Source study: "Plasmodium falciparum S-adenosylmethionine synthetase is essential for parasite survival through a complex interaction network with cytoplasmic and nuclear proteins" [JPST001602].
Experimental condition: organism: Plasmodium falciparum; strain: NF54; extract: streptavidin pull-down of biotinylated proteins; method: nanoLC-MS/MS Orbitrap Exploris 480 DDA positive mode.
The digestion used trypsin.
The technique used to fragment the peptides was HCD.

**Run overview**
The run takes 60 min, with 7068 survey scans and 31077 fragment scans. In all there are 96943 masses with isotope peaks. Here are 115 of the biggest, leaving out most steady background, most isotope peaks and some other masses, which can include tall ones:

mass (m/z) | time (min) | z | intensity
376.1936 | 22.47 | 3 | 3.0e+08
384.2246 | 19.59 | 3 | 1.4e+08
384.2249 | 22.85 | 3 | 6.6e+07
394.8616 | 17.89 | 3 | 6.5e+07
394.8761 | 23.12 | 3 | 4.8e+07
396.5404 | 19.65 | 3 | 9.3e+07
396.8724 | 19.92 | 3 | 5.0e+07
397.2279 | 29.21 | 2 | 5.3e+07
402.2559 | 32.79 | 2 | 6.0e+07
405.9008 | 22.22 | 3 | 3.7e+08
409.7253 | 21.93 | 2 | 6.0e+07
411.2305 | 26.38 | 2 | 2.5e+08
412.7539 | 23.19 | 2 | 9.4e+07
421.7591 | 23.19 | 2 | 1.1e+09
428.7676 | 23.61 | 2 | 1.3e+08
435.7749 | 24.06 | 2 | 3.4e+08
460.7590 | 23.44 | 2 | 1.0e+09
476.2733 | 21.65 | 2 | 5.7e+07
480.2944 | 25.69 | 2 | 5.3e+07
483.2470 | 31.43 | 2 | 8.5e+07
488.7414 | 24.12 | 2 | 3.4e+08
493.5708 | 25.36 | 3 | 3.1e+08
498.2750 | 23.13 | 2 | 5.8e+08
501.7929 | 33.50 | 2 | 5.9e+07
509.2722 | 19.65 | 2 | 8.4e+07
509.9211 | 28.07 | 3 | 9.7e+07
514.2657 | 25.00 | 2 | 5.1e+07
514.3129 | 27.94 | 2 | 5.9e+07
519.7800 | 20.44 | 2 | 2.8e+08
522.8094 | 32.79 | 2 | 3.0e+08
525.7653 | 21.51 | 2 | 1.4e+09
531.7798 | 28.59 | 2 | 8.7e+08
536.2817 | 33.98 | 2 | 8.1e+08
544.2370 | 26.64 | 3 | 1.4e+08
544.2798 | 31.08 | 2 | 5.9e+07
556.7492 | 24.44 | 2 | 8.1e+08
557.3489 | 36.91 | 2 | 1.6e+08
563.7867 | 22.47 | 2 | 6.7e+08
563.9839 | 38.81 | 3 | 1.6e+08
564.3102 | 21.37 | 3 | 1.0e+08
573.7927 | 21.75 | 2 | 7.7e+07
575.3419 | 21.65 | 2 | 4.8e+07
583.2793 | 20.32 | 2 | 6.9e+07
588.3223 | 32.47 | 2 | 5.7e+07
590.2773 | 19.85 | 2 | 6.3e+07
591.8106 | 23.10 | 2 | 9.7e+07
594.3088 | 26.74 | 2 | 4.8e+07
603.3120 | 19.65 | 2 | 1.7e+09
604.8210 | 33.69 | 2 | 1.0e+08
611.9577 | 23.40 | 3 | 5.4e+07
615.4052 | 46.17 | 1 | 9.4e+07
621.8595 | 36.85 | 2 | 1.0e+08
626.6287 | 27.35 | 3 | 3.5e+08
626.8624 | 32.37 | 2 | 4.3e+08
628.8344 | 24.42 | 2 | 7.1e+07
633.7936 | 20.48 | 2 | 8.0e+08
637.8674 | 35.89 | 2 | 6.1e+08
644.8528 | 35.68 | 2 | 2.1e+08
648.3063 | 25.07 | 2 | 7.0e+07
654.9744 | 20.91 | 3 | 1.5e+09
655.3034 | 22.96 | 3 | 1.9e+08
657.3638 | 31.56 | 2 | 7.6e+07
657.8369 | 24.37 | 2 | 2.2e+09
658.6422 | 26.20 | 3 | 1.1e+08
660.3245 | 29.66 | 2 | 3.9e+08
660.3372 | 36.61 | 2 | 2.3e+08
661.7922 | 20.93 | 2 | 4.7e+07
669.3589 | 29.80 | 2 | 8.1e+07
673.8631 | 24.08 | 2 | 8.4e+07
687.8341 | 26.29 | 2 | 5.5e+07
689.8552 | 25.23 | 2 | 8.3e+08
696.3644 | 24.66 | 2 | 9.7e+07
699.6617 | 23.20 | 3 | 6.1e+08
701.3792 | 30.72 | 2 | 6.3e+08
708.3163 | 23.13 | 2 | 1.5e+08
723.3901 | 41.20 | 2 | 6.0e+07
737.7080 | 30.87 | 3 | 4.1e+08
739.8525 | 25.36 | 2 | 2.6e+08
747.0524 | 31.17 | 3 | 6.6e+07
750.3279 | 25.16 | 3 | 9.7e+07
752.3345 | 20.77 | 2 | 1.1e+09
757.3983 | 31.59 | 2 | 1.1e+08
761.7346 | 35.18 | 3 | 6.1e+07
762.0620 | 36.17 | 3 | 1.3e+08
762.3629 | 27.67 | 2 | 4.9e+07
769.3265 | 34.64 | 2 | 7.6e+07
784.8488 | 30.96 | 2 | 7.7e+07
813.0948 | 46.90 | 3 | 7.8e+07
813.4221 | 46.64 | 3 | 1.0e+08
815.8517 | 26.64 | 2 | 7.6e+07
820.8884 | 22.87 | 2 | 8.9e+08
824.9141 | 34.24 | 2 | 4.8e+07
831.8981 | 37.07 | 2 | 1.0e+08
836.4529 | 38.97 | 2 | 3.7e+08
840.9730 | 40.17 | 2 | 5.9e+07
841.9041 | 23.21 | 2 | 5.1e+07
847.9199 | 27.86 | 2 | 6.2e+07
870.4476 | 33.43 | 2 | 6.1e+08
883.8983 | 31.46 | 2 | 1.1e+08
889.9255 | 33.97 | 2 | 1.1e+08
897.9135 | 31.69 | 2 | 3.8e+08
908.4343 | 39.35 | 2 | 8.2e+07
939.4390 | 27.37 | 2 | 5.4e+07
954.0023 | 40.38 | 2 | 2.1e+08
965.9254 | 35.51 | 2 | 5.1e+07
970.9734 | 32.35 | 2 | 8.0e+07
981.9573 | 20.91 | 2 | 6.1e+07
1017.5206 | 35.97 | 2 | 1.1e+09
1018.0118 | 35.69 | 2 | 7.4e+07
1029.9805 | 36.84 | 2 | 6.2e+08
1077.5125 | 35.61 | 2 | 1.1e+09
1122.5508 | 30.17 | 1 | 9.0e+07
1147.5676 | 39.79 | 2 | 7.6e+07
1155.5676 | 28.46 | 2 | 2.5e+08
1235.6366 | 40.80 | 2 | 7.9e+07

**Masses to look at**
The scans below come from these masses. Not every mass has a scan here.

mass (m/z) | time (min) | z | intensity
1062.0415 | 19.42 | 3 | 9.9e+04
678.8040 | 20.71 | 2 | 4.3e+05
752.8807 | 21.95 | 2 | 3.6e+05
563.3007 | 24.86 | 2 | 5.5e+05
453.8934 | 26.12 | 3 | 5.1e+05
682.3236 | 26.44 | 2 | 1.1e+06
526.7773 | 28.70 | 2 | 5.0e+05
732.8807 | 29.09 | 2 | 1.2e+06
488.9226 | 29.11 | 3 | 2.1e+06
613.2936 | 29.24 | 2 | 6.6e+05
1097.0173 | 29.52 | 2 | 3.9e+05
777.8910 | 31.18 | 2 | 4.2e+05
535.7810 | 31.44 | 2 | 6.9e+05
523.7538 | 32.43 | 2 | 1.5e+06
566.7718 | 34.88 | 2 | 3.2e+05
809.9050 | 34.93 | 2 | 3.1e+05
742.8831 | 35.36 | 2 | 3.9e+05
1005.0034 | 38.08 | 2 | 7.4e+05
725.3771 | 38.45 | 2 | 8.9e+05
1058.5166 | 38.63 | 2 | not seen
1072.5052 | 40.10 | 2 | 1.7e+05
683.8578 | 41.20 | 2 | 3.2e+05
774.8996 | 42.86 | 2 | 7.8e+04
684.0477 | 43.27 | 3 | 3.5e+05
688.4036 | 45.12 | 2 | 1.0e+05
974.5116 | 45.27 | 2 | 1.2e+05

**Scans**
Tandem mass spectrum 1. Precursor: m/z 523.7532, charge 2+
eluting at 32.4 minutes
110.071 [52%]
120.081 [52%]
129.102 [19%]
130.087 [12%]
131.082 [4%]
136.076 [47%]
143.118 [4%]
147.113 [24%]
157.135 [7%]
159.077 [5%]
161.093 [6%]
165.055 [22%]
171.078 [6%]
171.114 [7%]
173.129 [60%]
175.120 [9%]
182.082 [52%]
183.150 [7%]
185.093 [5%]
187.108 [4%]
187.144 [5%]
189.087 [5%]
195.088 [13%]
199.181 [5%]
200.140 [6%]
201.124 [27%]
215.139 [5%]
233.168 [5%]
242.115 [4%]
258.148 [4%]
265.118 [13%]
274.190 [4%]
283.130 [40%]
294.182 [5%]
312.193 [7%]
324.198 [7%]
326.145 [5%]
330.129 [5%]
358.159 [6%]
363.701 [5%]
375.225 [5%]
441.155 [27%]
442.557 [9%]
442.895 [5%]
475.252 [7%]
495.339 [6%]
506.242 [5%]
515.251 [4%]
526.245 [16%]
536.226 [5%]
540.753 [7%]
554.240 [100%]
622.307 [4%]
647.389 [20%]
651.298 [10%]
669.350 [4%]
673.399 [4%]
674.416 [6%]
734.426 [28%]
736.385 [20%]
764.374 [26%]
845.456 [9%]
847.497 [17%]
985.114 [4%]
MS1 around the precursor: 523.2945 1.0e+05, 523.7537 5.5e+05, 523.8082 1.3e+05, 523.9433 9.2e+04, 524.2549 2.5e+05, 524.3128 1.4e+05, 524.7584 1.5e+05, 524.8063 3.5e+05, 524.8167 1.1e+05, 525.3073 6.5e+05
What each peak is:
y1 +Y: 182.082
y2 +T: 283.130
b2 +HG: 195.088
b4 +MD: 441.155
b5 +L: 554.240
b6 +P: 651.298
b6^2+: 326.145
b7 +L: 764.374
y2-18: 265.118
y4-18: 475.252
b5-18: 536.226
a5: 526.245
a7: 736.385
internal LT-28: 187.144
internal LT: 215.139
internal PLT-18: 294.182
internal PLT: 312.193
imm H: 110.071
imm Y: 136.076
Proposed peptide: HGMDLPLTY (0.99)

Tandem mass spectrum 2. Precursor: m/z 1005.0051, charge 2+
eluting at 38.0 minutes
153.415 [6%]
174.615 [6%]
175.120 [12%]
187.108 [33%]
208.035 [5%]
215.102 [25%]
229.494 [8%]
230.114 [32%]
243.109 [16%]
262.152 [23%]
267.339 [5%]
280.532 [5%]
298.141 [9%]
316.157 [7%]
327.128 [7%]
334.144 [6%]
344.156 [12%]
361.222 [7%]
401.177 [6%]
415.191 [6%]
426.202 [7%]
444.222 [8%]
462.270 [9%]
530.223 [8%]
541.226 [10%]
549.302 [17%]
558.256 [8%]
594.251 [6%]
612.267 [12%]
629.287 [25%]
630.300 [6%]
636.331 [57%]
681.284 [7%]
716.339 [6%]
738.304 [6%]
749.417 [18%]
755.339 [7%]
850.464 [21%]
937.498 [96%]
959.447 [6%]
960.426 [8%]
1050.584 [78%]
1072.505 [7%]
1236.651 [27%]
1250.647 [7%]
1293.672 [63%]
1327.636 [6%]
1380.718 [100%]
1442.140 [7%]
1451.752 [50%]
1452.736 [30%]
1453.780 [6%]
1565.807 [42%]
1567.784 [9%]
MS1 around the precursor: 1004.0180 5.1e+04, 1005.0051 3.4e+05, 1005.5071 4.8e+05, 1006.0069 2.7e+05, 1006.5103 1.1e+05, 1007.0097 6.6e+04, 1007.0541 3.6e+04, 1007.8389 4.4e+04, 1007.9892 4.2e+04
What each peak is:
y1 +R: 175.120
y2 +S: 262.152
y3 +V: 361.222
y4 +T: 462.270
y5 +S: 549.302
y6 +S: 636.331
y7 +I: 749.417
y8 +T: 850.464
y9 +S: 937.498
y10 +I: 1050.584
y11 +W: 1236.651
y12 +G: 1293.672
y13 +S: 1380.718
y14 +A: 1451.752
y15 +N: 1565.807
b2 +DV: 215.102
b5 +TQN: 558.256
b6 +A: 629.287
b10: 1072.505
b3-18: 298.141
b4-18: 426.202
b5-17: 541.226
b6-17: 612.267
b8-18: 755.339
a2: 187.108
internal TQ: 230.114
internal QN: 243.109
internal TQN: 344.156
internal QNAS: 401.177
internal SGWI: 444.222
Proposed peptide: DVTQNASGWISTISSTVSR (0.99)

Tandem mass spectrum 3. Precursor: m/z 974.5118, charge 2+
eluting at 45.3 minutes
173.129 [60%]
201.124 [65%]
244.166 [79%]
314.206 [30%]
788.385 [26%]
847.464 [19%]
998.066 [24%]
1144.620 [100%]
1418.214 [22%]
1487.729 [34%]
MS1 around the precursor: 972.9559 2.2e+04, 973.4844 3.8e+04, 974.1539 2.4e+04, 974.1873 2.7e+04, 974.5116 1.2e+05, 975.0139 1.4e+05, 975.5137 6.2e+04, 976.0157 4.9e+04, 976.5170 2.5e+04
What each peak is:
y2 +PK: 244.166
y7: 847.464
y10 +PLS: 1144.620
y13 +DNN: 1487.729
b2 +SI: 201.124
b3 +I: 314.206
a2: 173.129
Proposed peptide: SIIFDNNPLSDFVELPK (0.90)

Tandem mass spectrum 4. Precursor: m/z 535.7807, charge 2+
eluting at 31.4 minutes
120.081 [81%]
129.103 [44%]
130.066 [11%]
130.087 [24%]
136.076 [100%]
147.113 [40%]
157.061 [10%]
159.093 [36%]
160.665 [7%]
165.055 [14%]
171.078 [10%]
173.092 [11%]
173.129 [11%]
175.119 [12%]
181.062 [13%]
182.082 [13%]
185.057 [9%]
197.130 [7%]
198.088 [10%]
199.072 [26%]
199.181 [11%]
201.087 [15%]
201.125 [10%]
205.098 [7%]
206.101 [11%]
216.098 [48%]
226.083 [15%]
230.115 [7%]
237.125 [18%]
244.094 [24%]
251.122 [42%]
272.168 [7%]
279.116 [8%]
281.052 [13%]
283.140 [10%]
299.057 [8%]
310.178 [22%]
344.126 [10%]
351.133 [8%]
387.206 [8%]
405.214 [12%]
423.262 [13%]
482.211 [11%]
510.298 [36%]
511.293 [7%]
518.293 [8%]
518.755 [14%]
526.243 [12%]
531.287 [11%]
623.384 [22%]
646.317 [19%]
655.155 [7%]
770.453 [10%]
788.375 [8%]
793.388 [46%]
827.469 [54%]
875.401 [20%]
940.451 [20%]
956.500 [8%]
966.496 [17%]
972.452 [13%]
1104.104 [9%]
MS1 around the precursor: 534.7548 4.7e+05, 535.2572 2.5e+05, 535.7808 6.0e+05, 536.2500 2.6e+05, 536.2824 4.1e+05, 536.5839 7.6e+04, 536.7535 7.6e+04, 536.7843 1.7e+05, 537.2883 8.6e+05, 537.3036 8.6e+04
What each peak is:
y1 +K: 147.113
y2 +Y: 310.178
y3 +L: 423.262
y4 +S: 510.298
y5 +L: 623.384
y6 +F: 770.453
y7 +G: 827.469
b2 +NE: 244.094
y1-18: 129.103
y1-17: 130.087
b2-18: 226.083
a2: 216.098
internal LS-28: 173.129
internal LS: 201.125
internal GF: 205.098
internal GFLS: 405.214
imm F: 120.081
imm Y: 136.076
Proposed peptide: NEGFLSLYK (0.99)

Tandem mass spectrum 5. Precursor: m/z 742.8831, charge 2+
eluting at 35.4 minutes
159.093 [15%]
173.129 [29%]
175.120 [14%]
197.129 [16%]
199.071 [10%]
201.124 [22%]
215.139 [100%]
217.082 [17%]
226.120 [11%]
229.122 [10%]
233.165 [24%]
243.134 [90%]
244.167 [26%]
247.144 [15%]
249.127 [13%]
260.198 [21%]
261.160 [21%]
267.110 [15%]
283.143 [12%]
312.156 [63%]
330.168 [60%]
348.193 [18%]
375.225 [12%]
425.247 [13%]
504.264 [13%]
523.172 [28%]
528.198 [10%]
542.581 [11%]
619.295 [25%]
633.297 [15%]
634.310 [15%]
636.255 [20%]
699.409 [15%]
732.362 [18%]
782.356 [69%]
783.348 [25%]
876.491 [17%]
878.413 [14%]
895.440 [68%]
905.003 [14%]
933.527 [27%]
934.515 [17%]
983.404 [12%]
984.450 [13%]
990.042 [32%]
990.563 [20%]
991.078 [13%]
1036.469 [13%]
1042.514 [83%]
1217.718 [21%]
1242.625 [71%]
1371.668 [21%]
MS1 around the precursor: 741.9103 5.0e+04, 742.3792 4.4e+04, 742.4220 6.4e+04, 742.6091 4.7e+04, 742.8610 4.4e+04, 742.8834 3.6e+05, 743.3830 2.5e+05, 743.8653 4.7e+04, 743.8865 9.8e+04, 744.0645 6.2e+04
What each peak is:
y2 +IK: 260.198
y3 +D: 375.225
y4 +E: 504.264
y5 +D: 619.295
y6 +Y: 782.356
y7 +I: 895.440
y8 +F: 1042.514
y10 +SL: 1242.625
y11 +E: 1371.668
b2 +IE: 243.134
b3 +S: 330.168
y7-17: 878.413
b3-18: 312.156
b4-18: 425.247
a2: 215.139
internal SL-28: 173.129
internal ES-18: 199.071
internal SL: 201.124
internal ES: 217.082
internal LF-28: 233.165
internal LF: 261.160
internal SLF: 348.193
internal YDED: 523.172
Proposed peptide: IESLFIYDEDIK (0.99)

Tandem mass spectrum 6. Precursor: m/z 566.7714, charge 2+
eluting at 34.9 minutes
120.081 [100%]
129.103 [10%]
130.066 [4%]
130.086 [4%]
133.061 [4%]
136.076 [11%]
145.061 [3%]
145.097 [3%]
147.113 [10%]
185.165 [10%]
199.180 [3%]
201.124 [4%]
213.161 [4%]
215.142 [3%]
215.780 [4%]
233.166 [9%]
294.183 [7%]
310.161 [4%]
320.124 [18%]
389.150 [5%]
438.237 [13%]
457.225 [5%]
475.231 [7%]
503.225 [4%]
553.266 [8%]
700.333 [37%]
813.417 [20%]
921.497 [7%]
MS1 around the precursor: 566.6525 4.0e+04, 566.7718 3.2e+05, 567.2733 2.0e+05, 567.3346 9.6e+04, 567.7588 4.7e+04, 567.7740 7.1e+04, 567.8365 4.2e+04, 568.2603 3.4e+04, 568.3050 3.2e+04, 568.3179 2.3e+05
What each peak is:
y1 +K: 147.113
y2 +F: 294.183
y4 +GS: 438.237
y5 +D: 553.266
y6 +F: 700.333
y7 +I: 813.417
b3 +DGF: 320.124
y1-18: 129.103
y1-17: 130.086
a2: 145.061
imm F: 120.081
Proposed peptide: DGFIFDGSFK (0.99)

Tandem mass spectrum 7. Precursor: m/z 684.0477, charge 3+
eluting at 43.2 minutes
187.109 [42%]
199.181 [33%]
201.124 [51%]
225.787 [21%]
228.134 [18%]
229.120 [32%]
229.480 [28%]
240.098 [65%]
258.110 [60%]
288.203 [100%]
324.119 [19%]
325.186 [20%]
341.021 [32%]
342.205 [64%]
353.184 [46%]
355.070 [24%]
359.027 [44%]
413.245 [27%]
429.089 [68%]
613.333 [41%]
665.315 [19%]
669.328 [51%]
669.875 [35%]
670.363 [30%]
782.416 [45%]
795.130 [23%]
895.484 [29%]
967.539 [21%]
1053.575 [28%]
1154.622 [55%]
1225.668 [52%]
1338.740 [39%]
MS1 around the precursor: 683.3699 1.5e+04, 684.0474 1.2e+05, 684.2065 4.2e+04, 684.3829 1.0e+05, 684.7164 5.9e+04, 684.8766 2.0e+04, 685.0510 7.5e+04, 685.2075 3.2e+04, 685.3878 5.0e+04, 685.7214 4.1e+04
What each peak is:
y2 +IR: 288.203
y5 +HED: 669.328
y6 +I: 782.416
y9 +SAL: 1053.575
y10 +T: 1154.622
y11 +A: 1225.668
y11^2+: 613.333
y12 +L: 1338.740
y12^2+: 669.875
b2 +EQ: 258.110
b2-18: 240.098
b3-18: 353.184
internal ID-28: 201.124
internal ID: 229.120
internal LID: 342.205
Proposed peptide: EQLIDILATSALIHEDIR (0.99)

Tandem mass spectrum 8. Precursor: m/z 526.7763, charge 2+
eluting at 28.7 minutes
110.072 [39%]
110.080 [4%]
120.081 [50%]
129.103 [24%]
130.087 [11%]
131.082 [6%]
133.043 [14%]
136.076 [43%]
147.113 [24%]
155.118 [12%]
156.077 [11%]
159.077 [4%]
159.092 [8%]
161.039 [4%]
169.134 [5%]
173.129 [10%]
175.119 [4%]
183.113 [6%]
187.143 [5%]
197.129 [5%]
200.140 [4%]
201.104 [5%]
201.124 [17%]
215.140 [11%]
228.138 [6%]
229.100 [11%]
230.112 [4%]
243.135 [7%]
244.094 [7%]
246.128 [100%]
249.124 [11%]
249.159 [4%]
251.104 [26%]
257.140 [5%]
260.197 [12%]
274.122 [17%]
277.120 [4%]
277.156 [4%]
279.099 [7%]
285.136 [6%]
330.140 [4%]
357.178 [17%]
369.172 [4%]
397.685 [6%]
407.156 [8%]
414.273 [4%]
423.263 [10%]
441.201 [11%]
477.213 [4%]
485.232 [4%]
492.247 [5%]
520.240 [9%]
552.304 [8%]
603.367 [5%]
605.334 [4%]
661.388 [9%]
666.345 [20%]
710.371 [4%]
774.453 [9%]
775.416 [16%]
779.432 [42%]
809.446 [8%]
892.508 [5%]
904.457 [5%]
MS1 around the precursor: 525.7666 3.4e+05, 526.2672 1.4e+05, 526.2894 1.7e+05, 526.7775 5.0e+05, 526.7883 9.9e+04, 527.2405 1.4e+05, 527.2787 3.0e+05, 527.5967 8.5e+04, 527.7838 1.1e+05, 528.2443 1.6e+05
What each peak is:
y1 +K: 147.113
y2 +L: 260.197
y3 +Y: 423.263
y4 +E: 552.304
y5 +N: 666.345
y6 +I: 779.432
y7 +I: 892.508
b2 +C(cam)I: 274.122
y1-18: 129.103
y1-17: 130.087
a1: 133.043
a2: 246.128
internal INE: 357.178
internal NEY: 407.156
internal INEY: 520.240
imm Y: 136.076
Proposed peptide: C(cam)IINEYLK (0.99)

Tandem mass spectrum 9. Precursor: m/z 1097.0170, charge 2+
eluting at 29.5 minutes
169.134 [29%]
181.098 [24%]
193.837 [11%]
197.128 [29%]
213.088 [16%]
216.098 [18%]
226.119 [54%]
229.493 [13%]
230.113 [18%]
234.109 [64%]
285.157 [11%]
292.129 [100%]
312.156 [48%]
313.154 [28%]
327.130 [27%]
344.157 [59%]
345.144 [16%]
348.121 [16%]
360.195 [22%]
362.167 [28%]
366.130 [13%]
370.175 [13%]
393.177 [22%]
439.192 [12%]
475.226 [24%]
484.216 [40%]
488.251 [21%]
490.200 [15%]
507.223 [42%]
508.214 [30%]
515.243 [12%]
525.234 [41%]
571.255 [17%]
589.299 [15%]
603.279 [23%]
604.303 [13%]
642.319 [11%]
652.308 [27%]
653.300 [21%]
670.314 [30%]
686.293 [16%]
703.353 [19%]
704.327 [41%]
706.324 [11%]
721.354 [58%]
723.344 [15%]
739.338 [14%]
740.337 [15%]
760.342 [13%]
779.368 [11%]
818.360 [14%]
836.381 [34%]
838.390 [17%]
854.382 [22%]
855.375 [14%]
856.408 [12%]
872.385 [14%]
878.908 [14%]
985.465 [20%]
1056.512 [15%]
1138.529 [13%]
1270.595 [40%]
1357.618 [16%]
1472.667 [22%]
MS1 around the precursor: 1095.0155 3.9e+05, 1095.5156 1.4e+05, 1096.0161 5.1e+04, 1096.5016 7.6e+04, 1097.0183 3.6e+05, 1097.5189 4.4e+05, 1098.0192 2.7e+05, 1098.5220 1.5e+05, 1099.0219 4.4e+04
What each peak is: no assignments
Proposed peptide: no confident match

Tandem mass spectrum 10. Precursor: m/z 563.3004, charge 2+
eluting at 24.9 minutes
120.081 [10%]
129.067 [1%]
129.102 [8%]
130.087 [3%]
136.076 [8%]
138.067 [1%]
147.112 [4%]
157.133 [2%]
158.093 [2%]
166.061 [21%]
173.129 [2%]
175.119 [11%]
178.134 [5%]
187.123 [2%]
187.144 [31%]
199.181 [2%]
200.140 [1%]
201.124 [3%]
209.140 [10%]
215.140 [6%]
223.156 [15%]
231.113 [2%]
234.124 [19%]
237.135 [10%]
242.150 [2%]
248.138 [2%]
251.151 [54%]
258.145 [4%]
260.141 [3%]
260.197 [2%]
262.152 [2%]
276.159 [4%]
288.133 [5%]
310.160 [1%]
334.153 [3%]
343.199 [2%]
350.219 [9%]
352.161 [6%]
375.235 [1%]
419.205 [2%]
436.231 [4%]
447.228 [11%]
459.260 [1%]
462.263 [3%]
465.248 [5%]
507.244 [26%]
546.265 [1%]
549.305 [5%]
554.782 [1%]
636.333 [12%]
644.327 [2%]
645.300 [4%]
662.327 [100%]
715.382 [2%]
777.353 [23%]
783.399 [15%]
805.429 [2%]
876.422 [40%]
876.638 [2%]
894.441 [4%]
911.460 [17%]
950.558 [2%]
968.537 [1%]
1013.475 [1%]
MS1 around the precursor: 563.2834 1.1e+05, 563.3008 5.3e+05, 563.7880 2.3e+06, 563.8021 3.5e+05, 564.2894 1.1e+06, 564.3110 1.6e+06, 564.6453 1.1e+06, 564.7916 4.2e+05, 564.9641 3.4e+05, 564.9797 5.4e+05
What each peak is:
y1 +R: 175.119
y2 +S: 262.152
y3 +L: 375.235
y4 +S: 462.263
y5 +S: 549.305
y6 +S: 636.333
y7 +F: 783.399
y8 +Q: 911.460
b2 +TI: 215.140
b3 +Q: 343.199
y1-17: 158.093
y6-17^2+: 310.160
y8-17: 894.441
y8-18^2+: 447.228
a2: 187.144
precursor-17^2+: 554.782
imm F: 120.081
Proposed peptide: TIQFSSSLSR (0.99)

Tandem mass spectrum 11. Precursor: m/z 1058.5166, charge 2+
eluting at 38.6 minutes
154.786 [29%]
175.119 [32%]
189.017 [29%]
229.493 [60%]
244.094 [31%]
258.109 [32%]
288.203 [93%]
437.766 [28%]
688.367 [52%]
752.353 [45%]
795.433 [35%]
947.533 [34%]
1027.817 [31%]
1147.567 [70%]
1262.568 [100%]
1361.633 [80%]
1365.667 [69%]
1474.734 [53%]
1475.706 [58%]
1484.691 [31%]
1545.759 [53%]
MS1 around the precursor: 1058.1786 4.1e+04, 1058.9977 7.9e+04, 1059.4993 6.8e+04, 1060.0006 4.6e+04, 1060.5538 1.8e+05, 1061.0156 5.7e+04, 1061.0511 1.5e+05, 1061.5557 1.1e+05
What each peak is: no assignments
Proposed peptide: no confident match

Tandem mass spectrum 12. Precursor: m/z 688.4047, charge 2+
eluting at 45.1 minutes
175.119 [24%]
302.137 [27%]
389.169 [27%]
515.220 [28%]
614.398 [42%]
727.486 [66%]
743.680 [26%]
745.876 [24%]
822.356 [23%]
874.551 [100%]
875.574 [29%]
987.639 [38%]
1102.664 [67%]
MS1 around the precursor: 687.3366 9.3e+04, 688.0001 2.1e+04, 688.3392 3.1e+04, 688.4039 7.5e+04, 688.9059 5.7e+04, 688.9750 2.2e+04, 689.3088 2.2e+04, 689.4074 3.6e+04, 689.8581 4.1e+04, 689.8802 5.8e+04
What each peak is:
y1 +R: 175.119
y5: 614.398
y6 +L: 727.486
y7 +F: 874.551
y8 +L: 987.639
y9 +D: 1102.664
b4: 389.169
internal SVD: 302.137
Proposed peptide: SSVDLFLLNVIR (0.99)

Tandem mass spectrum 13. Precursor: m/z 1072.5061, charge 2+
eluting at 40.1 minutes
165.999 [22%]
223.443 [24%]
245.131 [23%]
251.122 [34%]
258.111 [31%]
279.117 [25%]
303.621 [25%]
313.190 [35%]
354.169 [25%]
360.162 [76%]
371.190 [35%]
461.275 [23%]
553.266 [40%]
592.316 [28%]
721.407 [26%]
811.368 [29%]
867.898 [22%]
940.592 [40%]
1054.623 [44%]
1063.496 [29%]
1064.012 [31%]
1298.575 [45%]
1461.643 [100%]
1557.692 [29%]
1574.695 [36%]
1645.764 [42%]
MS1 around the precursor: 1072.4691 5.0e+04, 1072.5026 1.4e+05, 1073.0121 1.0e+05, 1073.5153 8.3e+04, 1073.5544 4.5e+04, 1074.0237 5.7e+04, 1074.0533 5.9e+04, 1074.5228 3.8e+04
What each peak is:
y7: 811.368
y11: 1298.575
y12 +Y: 1461.643
y13 +I: 1574.695
y14 +A: 1645.764
b2 +QE: 258.111
b3 +L: 371.190
y13-17: 1557.692
b3-17: 354.169
b5-17: 553.266
precursor-18^2+: 1063.496
precursor-17^2+: 1064.012
internal LQA: 313.190
Proposed peptide: QELQAIYNELMNYTN(deam)GNK (0.35) or QELQAIYNELMN(deam)YTNGNK (0.25) or QELQAIYNELMNYTNGN(deam)K (0.25)
Positional isomers that this scan does not fully resolve.

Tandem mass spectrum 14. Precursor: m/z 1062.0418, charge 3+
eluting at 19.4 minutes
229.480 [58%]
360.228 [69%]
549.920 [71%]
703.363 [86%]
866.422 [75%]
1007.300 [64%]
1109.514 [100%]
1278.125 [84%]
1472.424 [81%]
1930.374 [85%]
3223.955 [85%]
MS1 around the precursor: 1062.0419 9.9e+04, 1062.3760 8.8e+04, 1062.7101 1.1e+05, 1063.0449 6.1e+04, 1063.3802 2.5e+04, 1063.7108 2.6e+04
What each peak is:
y3 +NVK: 360.228
y6 +EDV: 703.363
y7 +Y: 866.422
y9 +EN: 1109.514
b13: 1472.424
Proposed peptide: NNAHDDDDDDDDDDDEDEENYEDVNVK (0.60)

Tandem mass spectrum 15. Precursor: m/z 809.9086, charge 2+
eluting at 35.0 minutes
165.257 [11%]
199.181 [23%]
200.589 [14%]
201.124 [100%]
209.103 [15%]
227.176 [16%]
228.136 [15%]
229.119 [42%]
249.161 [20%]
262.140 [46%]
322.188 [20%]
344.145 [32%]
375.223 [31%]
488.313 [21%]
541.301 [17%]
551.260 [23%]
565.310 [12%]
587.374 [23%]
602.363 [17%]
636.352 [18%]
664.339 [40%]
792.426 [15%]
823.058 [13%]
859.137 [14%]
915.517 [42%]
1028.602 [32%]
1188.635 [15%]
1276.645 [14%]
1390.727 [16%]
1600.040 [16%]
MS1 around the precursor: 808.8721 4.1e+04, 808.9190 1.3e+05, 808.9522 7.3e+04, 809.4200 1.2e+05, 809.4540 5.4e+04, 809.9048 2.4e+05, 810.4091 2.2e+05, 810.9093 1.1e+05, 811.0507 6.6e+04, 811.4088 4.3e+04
What each peak is:
y2 +DK: 262.140
y3 +I: 375.223
y4 +I: 488.313
y5 +V: 587.374
y8 +NDV: 915.517
y9 +L: 1028.602
y10 +C(cam): 1188.635
b2 +DL: 229.119
b3 +D: 344.145
a2: 201.124
internal II-28: 199.181
internal II: 227.176
internal LN: 228.136
Proposed peptide: DLDSC(cam)LNDVVIIDK (0.99)

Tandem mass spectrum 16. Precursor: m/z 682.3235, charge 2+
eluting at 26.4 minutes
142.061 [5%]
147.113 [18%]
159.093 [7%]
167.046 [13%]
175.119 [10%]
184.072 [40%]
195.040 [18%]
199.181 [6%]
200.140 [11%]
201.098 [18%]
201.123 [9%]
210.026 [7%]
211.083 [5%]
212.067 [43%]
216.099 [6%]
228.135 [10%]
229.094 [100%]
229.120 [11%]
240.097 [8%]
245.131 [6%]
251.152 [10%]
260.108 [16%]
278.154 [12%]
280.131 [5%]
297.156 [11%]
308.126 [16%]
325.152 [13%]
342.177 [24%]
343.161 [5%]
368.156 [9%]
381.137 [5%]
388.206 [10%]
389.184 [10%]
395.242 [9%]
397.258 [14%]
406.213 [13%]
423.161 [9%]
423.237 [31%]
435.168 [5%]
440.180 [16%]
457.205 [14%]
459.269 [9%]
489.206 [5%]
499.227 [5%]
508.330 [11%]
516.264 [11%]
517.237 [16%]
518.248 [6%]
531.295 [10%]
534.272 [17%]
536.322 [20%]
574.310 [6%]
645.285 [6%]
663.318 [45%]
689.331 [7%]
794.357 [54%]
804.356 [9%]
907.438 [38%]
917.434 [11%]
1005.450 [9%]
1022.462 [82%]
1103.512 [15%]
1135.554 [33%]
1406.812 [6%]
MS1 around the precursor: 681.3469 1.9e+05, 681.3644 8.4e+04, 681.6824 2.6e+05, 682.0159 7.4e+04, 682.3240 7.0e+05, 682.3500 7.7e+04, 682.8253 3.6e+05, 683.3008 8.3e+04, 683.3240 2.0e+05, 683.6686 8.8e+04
What each peak is:
y1 +K: 147.113
y2 +M: 278.154
y3 +Q: 406.213
y4 +Q: 534.272
y5 +E: 663.318
y6 +M: 794.357
y7 +L: 907.438
y8 +D: 1022.462
y9 +L: 1135.554
b2 +NN: 229.094
b3 +L: 342.177
b4 +D: 457.205
y3-17: 389.184
y4-18: 516.264
b2-18: 211.083
b2-17: 212.067
b3-17: 325.152
b4-17: 440.180
a2: 201.098
internal NL-28: 200.140
internal LD-28: 201.123
internal NL: 228.135
internal LD: 229.120
internal LM: 245.131
internal QM: 260.108
internal NLD: 343.161
internal DLME: 489.206
Proposed peptide: NNLDLMEQQMK (0.99)

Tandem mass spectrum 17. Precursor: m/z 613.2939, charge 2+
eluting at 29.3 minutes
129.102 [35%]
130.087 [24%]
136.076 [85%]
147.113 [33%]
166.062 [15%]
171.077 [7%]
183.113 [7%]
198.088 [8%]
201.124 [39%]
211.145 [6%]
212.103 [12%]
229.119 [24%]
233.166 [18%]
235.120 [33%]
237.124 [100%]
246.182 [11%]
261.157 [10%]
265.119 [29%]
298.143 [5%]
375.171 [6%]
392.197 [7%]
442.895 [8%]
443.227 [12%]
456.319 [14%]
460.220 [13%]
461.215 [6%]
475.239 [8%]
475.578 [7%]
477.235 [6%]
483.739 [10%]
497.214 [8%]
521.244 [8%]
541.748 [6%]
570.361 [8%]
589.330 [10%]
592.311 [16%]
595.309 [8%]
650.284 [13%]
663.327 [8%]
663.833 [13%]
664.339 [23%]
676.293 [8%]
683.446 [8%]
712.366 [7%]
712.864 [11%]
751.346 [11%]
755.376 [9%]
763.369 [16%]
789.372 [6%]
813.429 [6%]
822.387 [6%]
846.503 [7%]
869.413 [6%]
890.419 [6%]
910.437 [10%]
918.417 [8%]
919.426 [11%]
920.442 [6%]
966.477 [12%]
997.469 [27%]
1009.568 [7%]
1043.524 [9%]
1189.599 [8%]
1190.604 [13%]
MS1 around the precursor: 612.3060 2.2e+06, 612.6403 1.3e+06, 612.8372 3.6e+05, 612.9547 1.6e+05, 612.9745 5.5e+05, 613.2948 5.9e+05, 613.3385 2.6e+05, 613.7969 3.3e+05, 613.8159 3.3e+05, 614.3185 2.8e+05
What each peak is:
y1 +K: 147.113
y2 +N: 261.157
y3 +M: 392.197
y4 +E: 521.244
y5 +E: 650.284
y6 +L: 763.369
y7 +F: 910.437
y8 +S: 997.469
b2 +VE: 229.119
y1-18: 129.102
y1-17: 130.087
y3-17: 375.171
b3-18: 298.143
a2: 201.124
internal ESFL: 477.235
Proposed peptide: VESFLEEMNK (0.99)

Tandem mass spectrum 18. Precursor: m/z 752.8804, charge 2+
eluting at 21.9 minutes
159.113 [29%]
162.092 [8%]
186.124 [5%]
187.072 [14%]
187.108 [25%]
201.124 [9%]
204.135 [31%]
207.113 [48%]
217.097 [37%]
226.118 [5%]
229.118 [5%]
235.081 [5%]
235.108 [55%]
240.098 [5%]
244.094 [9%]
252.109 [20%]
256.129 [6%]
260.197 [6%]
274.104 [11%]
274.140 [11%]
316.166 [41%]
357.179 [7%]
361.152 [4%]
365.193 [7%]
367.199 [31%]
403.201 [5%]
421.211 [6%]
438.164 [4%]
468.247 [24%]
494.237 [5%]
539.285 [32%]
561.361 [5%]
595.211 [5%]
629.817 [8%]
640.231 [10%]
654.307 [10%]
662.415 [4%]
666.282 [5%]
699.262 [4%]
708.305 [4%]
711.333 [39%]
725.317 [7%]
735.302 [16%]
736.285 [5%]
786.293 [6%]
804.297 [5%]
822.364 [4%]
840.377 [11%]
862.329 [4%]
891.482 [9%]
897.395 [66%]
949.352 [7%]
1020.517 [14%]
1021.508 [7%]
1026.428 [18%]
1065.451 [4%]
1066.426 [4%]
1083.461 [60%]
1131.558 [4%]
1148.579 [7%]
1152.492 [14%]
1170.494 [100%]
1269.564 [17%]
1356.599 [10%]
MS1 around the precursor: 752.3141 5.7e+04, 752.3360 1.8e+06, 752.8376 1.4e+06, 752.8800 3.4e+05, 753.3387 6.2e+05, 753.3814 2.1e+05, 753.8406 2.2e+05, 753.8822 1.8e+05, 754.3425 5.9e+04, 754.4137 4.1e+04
What each peak is:
y2 +LK: 260.197
y5 +STI: 561.361
y6 +T: 662.415
y8 +DN: 891.482
y9 +E: 1020.517
y10 +Q: 1148.579
b2 +LD: 229.118
b3 +Q: 357.179
y10-17: 1131.558
y11-18^2+: 629.817
a2: 201.124
Proposed peptide: LDQQEDNTSTILK (0.90)
Another precursor seems to contribute: FSVSGEGEGDATYGK (2+, m/z 752.34): y2 204.135, b2 235.108, y3 367.199, b4 421.211, y4 468.247, y5 539.285, y6 654.307, y7 711.333, y8 840.377, y9 897.395, y11 1083.461, y12 1170.494, y13 1269.564, y14 1356.599

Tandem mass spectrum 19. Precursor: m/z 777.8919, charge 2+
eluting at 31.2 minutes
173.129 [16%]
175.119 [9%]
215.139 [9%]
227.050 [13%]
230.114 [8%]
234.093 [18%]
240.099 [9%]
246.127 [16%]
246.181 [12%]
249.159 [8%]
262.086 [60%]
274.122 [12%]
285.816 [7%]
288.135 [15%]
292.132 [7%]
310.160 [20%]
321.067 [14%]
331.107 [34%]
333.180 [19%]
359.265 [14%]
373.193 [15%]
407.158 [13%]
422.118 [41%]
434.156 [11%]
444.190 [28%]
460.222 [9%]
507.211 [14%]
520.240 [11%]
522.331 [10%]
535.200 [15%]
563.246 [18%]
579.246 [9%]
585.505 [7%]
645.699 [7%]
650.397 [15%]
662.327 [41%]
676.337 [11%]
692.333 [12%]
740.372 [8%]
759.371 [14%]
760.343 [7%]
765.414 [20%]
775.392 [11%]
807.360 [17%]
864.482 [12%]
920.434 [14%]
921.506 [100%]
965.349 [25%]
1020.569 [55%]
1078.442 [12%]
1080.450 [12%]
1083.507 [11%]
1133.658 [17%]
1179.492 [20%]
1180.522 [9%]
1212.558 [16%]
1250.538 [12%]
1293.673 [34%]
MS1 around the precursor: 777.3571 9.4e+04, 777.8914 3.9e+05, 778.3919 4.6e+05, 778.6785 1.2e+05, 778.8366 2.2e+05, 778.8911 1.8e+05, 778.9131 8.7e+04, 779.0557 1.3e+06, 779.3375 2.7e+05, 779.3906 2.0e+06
What each peak is: no assignments
Proposed peptide: unknown

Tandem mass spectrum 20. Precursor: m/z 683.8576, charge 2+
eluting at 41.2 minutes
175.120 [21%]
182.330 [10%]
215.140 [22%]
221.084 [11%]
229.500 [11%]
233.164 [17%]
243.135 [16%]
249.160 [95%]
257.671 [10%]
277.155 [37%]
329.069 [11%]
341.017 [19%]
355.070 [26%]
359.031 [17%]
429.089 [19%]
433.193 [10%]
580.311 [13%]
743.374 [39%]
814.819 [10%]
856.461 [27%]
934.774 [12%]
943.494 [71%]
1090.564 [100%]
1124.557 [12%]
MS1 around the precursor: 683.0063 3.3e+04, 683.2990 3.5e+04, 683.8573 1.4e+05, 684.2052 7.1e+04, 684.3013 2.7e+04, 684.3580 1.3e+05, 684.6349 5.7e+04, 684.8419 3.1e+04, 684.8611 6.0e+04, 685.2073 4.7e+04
What each peak is:
y1 +R: 175.120
y4 +EYI: 580.311
y5 +Y: 743.374
y6 +L: 856.461
y7 +S: 943.494
y8 +F: 1090.564
b2 +YL: 277.155
a2: 249.160
Proposed peptide: YLFSLYEYIR (0.99)

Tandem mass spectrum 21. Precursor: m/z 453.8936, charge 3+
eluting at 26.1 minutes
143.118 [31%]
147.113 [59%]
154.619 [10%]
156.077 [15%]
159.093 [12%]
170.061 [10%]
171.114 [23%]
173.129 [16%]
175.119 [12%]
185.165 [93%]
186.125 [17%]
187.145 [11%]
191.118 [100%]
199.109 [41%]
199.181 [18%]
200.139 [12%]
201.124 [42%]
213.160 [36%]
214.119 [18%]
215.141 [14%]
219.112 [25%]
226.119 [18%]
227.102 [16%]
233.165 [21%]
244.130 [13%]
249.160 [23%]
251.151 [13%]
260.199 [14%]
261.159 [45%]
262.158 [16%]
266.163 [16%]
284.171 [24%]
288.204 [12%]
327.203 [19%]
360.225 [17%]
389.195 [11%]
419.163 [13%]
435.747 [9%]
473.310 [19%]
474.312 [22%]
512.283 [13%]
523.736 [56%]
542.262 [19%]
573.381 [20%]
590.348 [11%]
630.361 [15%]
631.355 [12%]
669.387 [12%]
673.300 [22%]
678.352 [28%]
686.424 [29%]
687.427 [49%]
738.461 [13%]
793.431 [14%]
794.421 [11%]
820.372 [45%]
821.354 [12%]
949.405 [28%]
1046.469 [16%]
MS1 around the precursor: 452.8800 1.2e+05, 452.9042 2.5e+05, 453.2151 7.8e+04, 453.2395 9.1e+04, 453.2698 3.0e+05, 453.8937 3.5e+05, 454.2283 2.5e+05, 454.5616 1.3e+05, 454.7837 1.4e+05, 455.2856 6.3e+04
What each peak is:
y1 +K: 147.113
y2 +H: 284.171
y4 +EE: 542.262
y5 +M: 673.300
y6 +F: 820.372
y7 +E: 949.405
y8 +P: 1046.469
y8^2+: 523.736
b2 +VI: 213.160
y2-18: 266.163
a2: 185.165
Proposed peptide: VITPEFMEEHK (0.99)

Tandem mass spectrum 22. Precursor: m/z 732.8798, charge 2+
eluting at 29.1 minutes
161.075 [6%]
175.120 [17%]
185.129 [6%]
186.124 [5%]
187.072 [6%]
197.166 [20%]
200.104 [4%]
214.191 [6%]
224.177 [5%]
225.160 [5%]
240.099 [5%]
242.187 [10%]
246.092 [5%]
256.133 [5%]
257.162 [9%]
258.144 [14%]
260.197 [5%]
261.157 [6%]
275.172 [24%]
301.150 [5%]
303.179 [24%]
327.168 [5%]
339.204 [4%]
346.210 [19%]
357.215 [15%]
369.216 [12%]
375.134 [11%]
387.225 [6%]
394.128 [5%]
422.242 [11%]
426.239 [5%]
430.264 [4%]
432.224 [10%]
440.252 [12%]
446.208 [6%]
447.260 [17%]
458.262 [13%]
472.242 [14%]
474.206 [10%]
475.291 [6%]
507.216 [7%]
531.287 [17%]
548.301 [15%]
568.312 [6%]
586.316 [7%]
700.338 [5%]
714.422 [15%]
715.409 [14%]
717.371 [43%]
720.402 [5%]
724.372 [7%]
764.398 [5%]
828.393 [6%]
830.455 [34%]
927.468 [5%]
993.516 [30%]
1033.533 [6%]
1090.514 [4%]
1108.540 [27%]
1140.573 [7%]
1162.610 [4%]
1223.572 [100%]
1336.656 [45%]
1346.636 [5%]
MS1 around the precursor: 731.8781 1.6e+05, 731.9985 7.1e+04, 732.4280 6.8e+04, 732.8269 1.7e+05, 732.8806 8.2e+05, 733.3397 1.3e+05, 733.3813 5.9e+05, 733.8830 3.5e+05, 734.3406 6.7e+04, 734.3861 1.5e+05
What each peak is:
y1 +R: 175.120
y2 +Q: 303.179
y3 +E: 432.224
y4 +V: 531.287
y5 +W: 717.371
y6 +L: 830.455
y7 +Y: 993.516
y8 +D: 1108.540
y9 +D: 1223.572
y10 +I: 1336.656
b2 +KI: 242.187
b3 +D: 357.215
b4 +D: 472.242
b8: 1033.533
y5-17: 700.338
b2-18: 224.177
b2-17: 225.160
b3-18: 339.204
a2: 214.191
precursor-17^2+: 724.372
internal DDY: 394.128
Proposed peptide: KIDDYLWVEQR (0.99)

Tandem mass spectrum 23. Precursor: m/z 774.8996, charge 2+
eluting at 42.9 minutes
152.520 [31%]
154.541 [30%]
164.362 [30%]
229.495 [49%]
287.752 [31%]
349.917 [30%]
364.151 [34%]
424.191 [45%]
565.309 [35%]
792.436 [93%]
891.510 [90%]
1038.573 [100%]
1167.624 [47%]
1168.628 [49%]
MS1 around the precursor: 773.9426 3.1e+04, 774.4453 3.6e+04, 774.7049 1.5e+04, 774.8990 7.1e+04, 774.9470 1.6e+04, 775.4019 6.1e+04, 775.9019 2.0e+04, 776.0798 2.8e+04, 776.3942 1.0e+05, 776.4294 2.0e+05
What each peak is:
y4: 565.309
y6 +NI: 792.436
y7 +V: 891.510
y8 +F: 1038.573
y9 +E: 1167.624
internal SFE: 364.151
y9 M+1: 1168.628
Proposed peptide: FSFEFVNIYLNR (0.90)

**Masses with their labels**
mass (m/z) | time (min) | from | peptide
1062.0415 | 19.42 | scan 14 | NNAHDDDDDDDDDDDEDEENYEDVNVK (uncertain)
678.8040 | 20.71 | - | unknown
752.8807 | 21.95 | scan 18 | LDQQEDNTSTILK
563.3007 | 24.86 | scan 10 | TIQFSSSLSR
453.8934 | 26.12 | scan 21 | VITPEFMEEHK
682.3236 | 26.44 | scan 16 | NNLDLMEQQMK
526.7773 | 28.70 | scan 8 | C(cam)IINEYLK
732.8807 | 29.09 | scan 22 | KIDDYLWVEQR
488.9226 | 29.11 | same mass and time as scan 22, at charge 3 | KIDDYLWVEQR
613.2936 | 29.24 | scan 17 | VESFLEEMNK
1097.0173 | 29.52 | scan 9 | unknown
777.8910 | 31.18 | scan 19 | unknown
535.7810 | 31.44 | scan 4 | NEGFLSLYK
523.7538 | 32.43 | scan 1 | HGMDLPLTY
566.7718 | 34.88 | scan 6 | DGFIFDGSFK
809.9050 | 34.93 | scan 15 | DLDSC(cam)LNDVVIIDK
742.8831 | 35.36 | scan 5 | IESLFIYDEDIK
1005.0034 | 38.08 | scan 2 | DVTQNASGWISTISSTVSR
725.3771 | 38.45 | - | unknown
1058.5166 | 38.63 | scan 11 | unknown
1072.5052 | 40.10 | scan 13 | QELQAIYNELMNYTN(deam)GNK (site uncertain)
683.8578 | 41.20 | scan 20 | YLFSLYEYIR
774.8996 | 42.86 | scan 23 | FSFEFVNIYLNR
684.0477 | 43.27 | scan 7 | EQLIDILATSALIHEDIR
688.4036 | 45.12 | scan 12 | SSVDLFLLNVIR
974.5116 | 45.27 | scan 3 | SIIFDNNPLSDFVELPK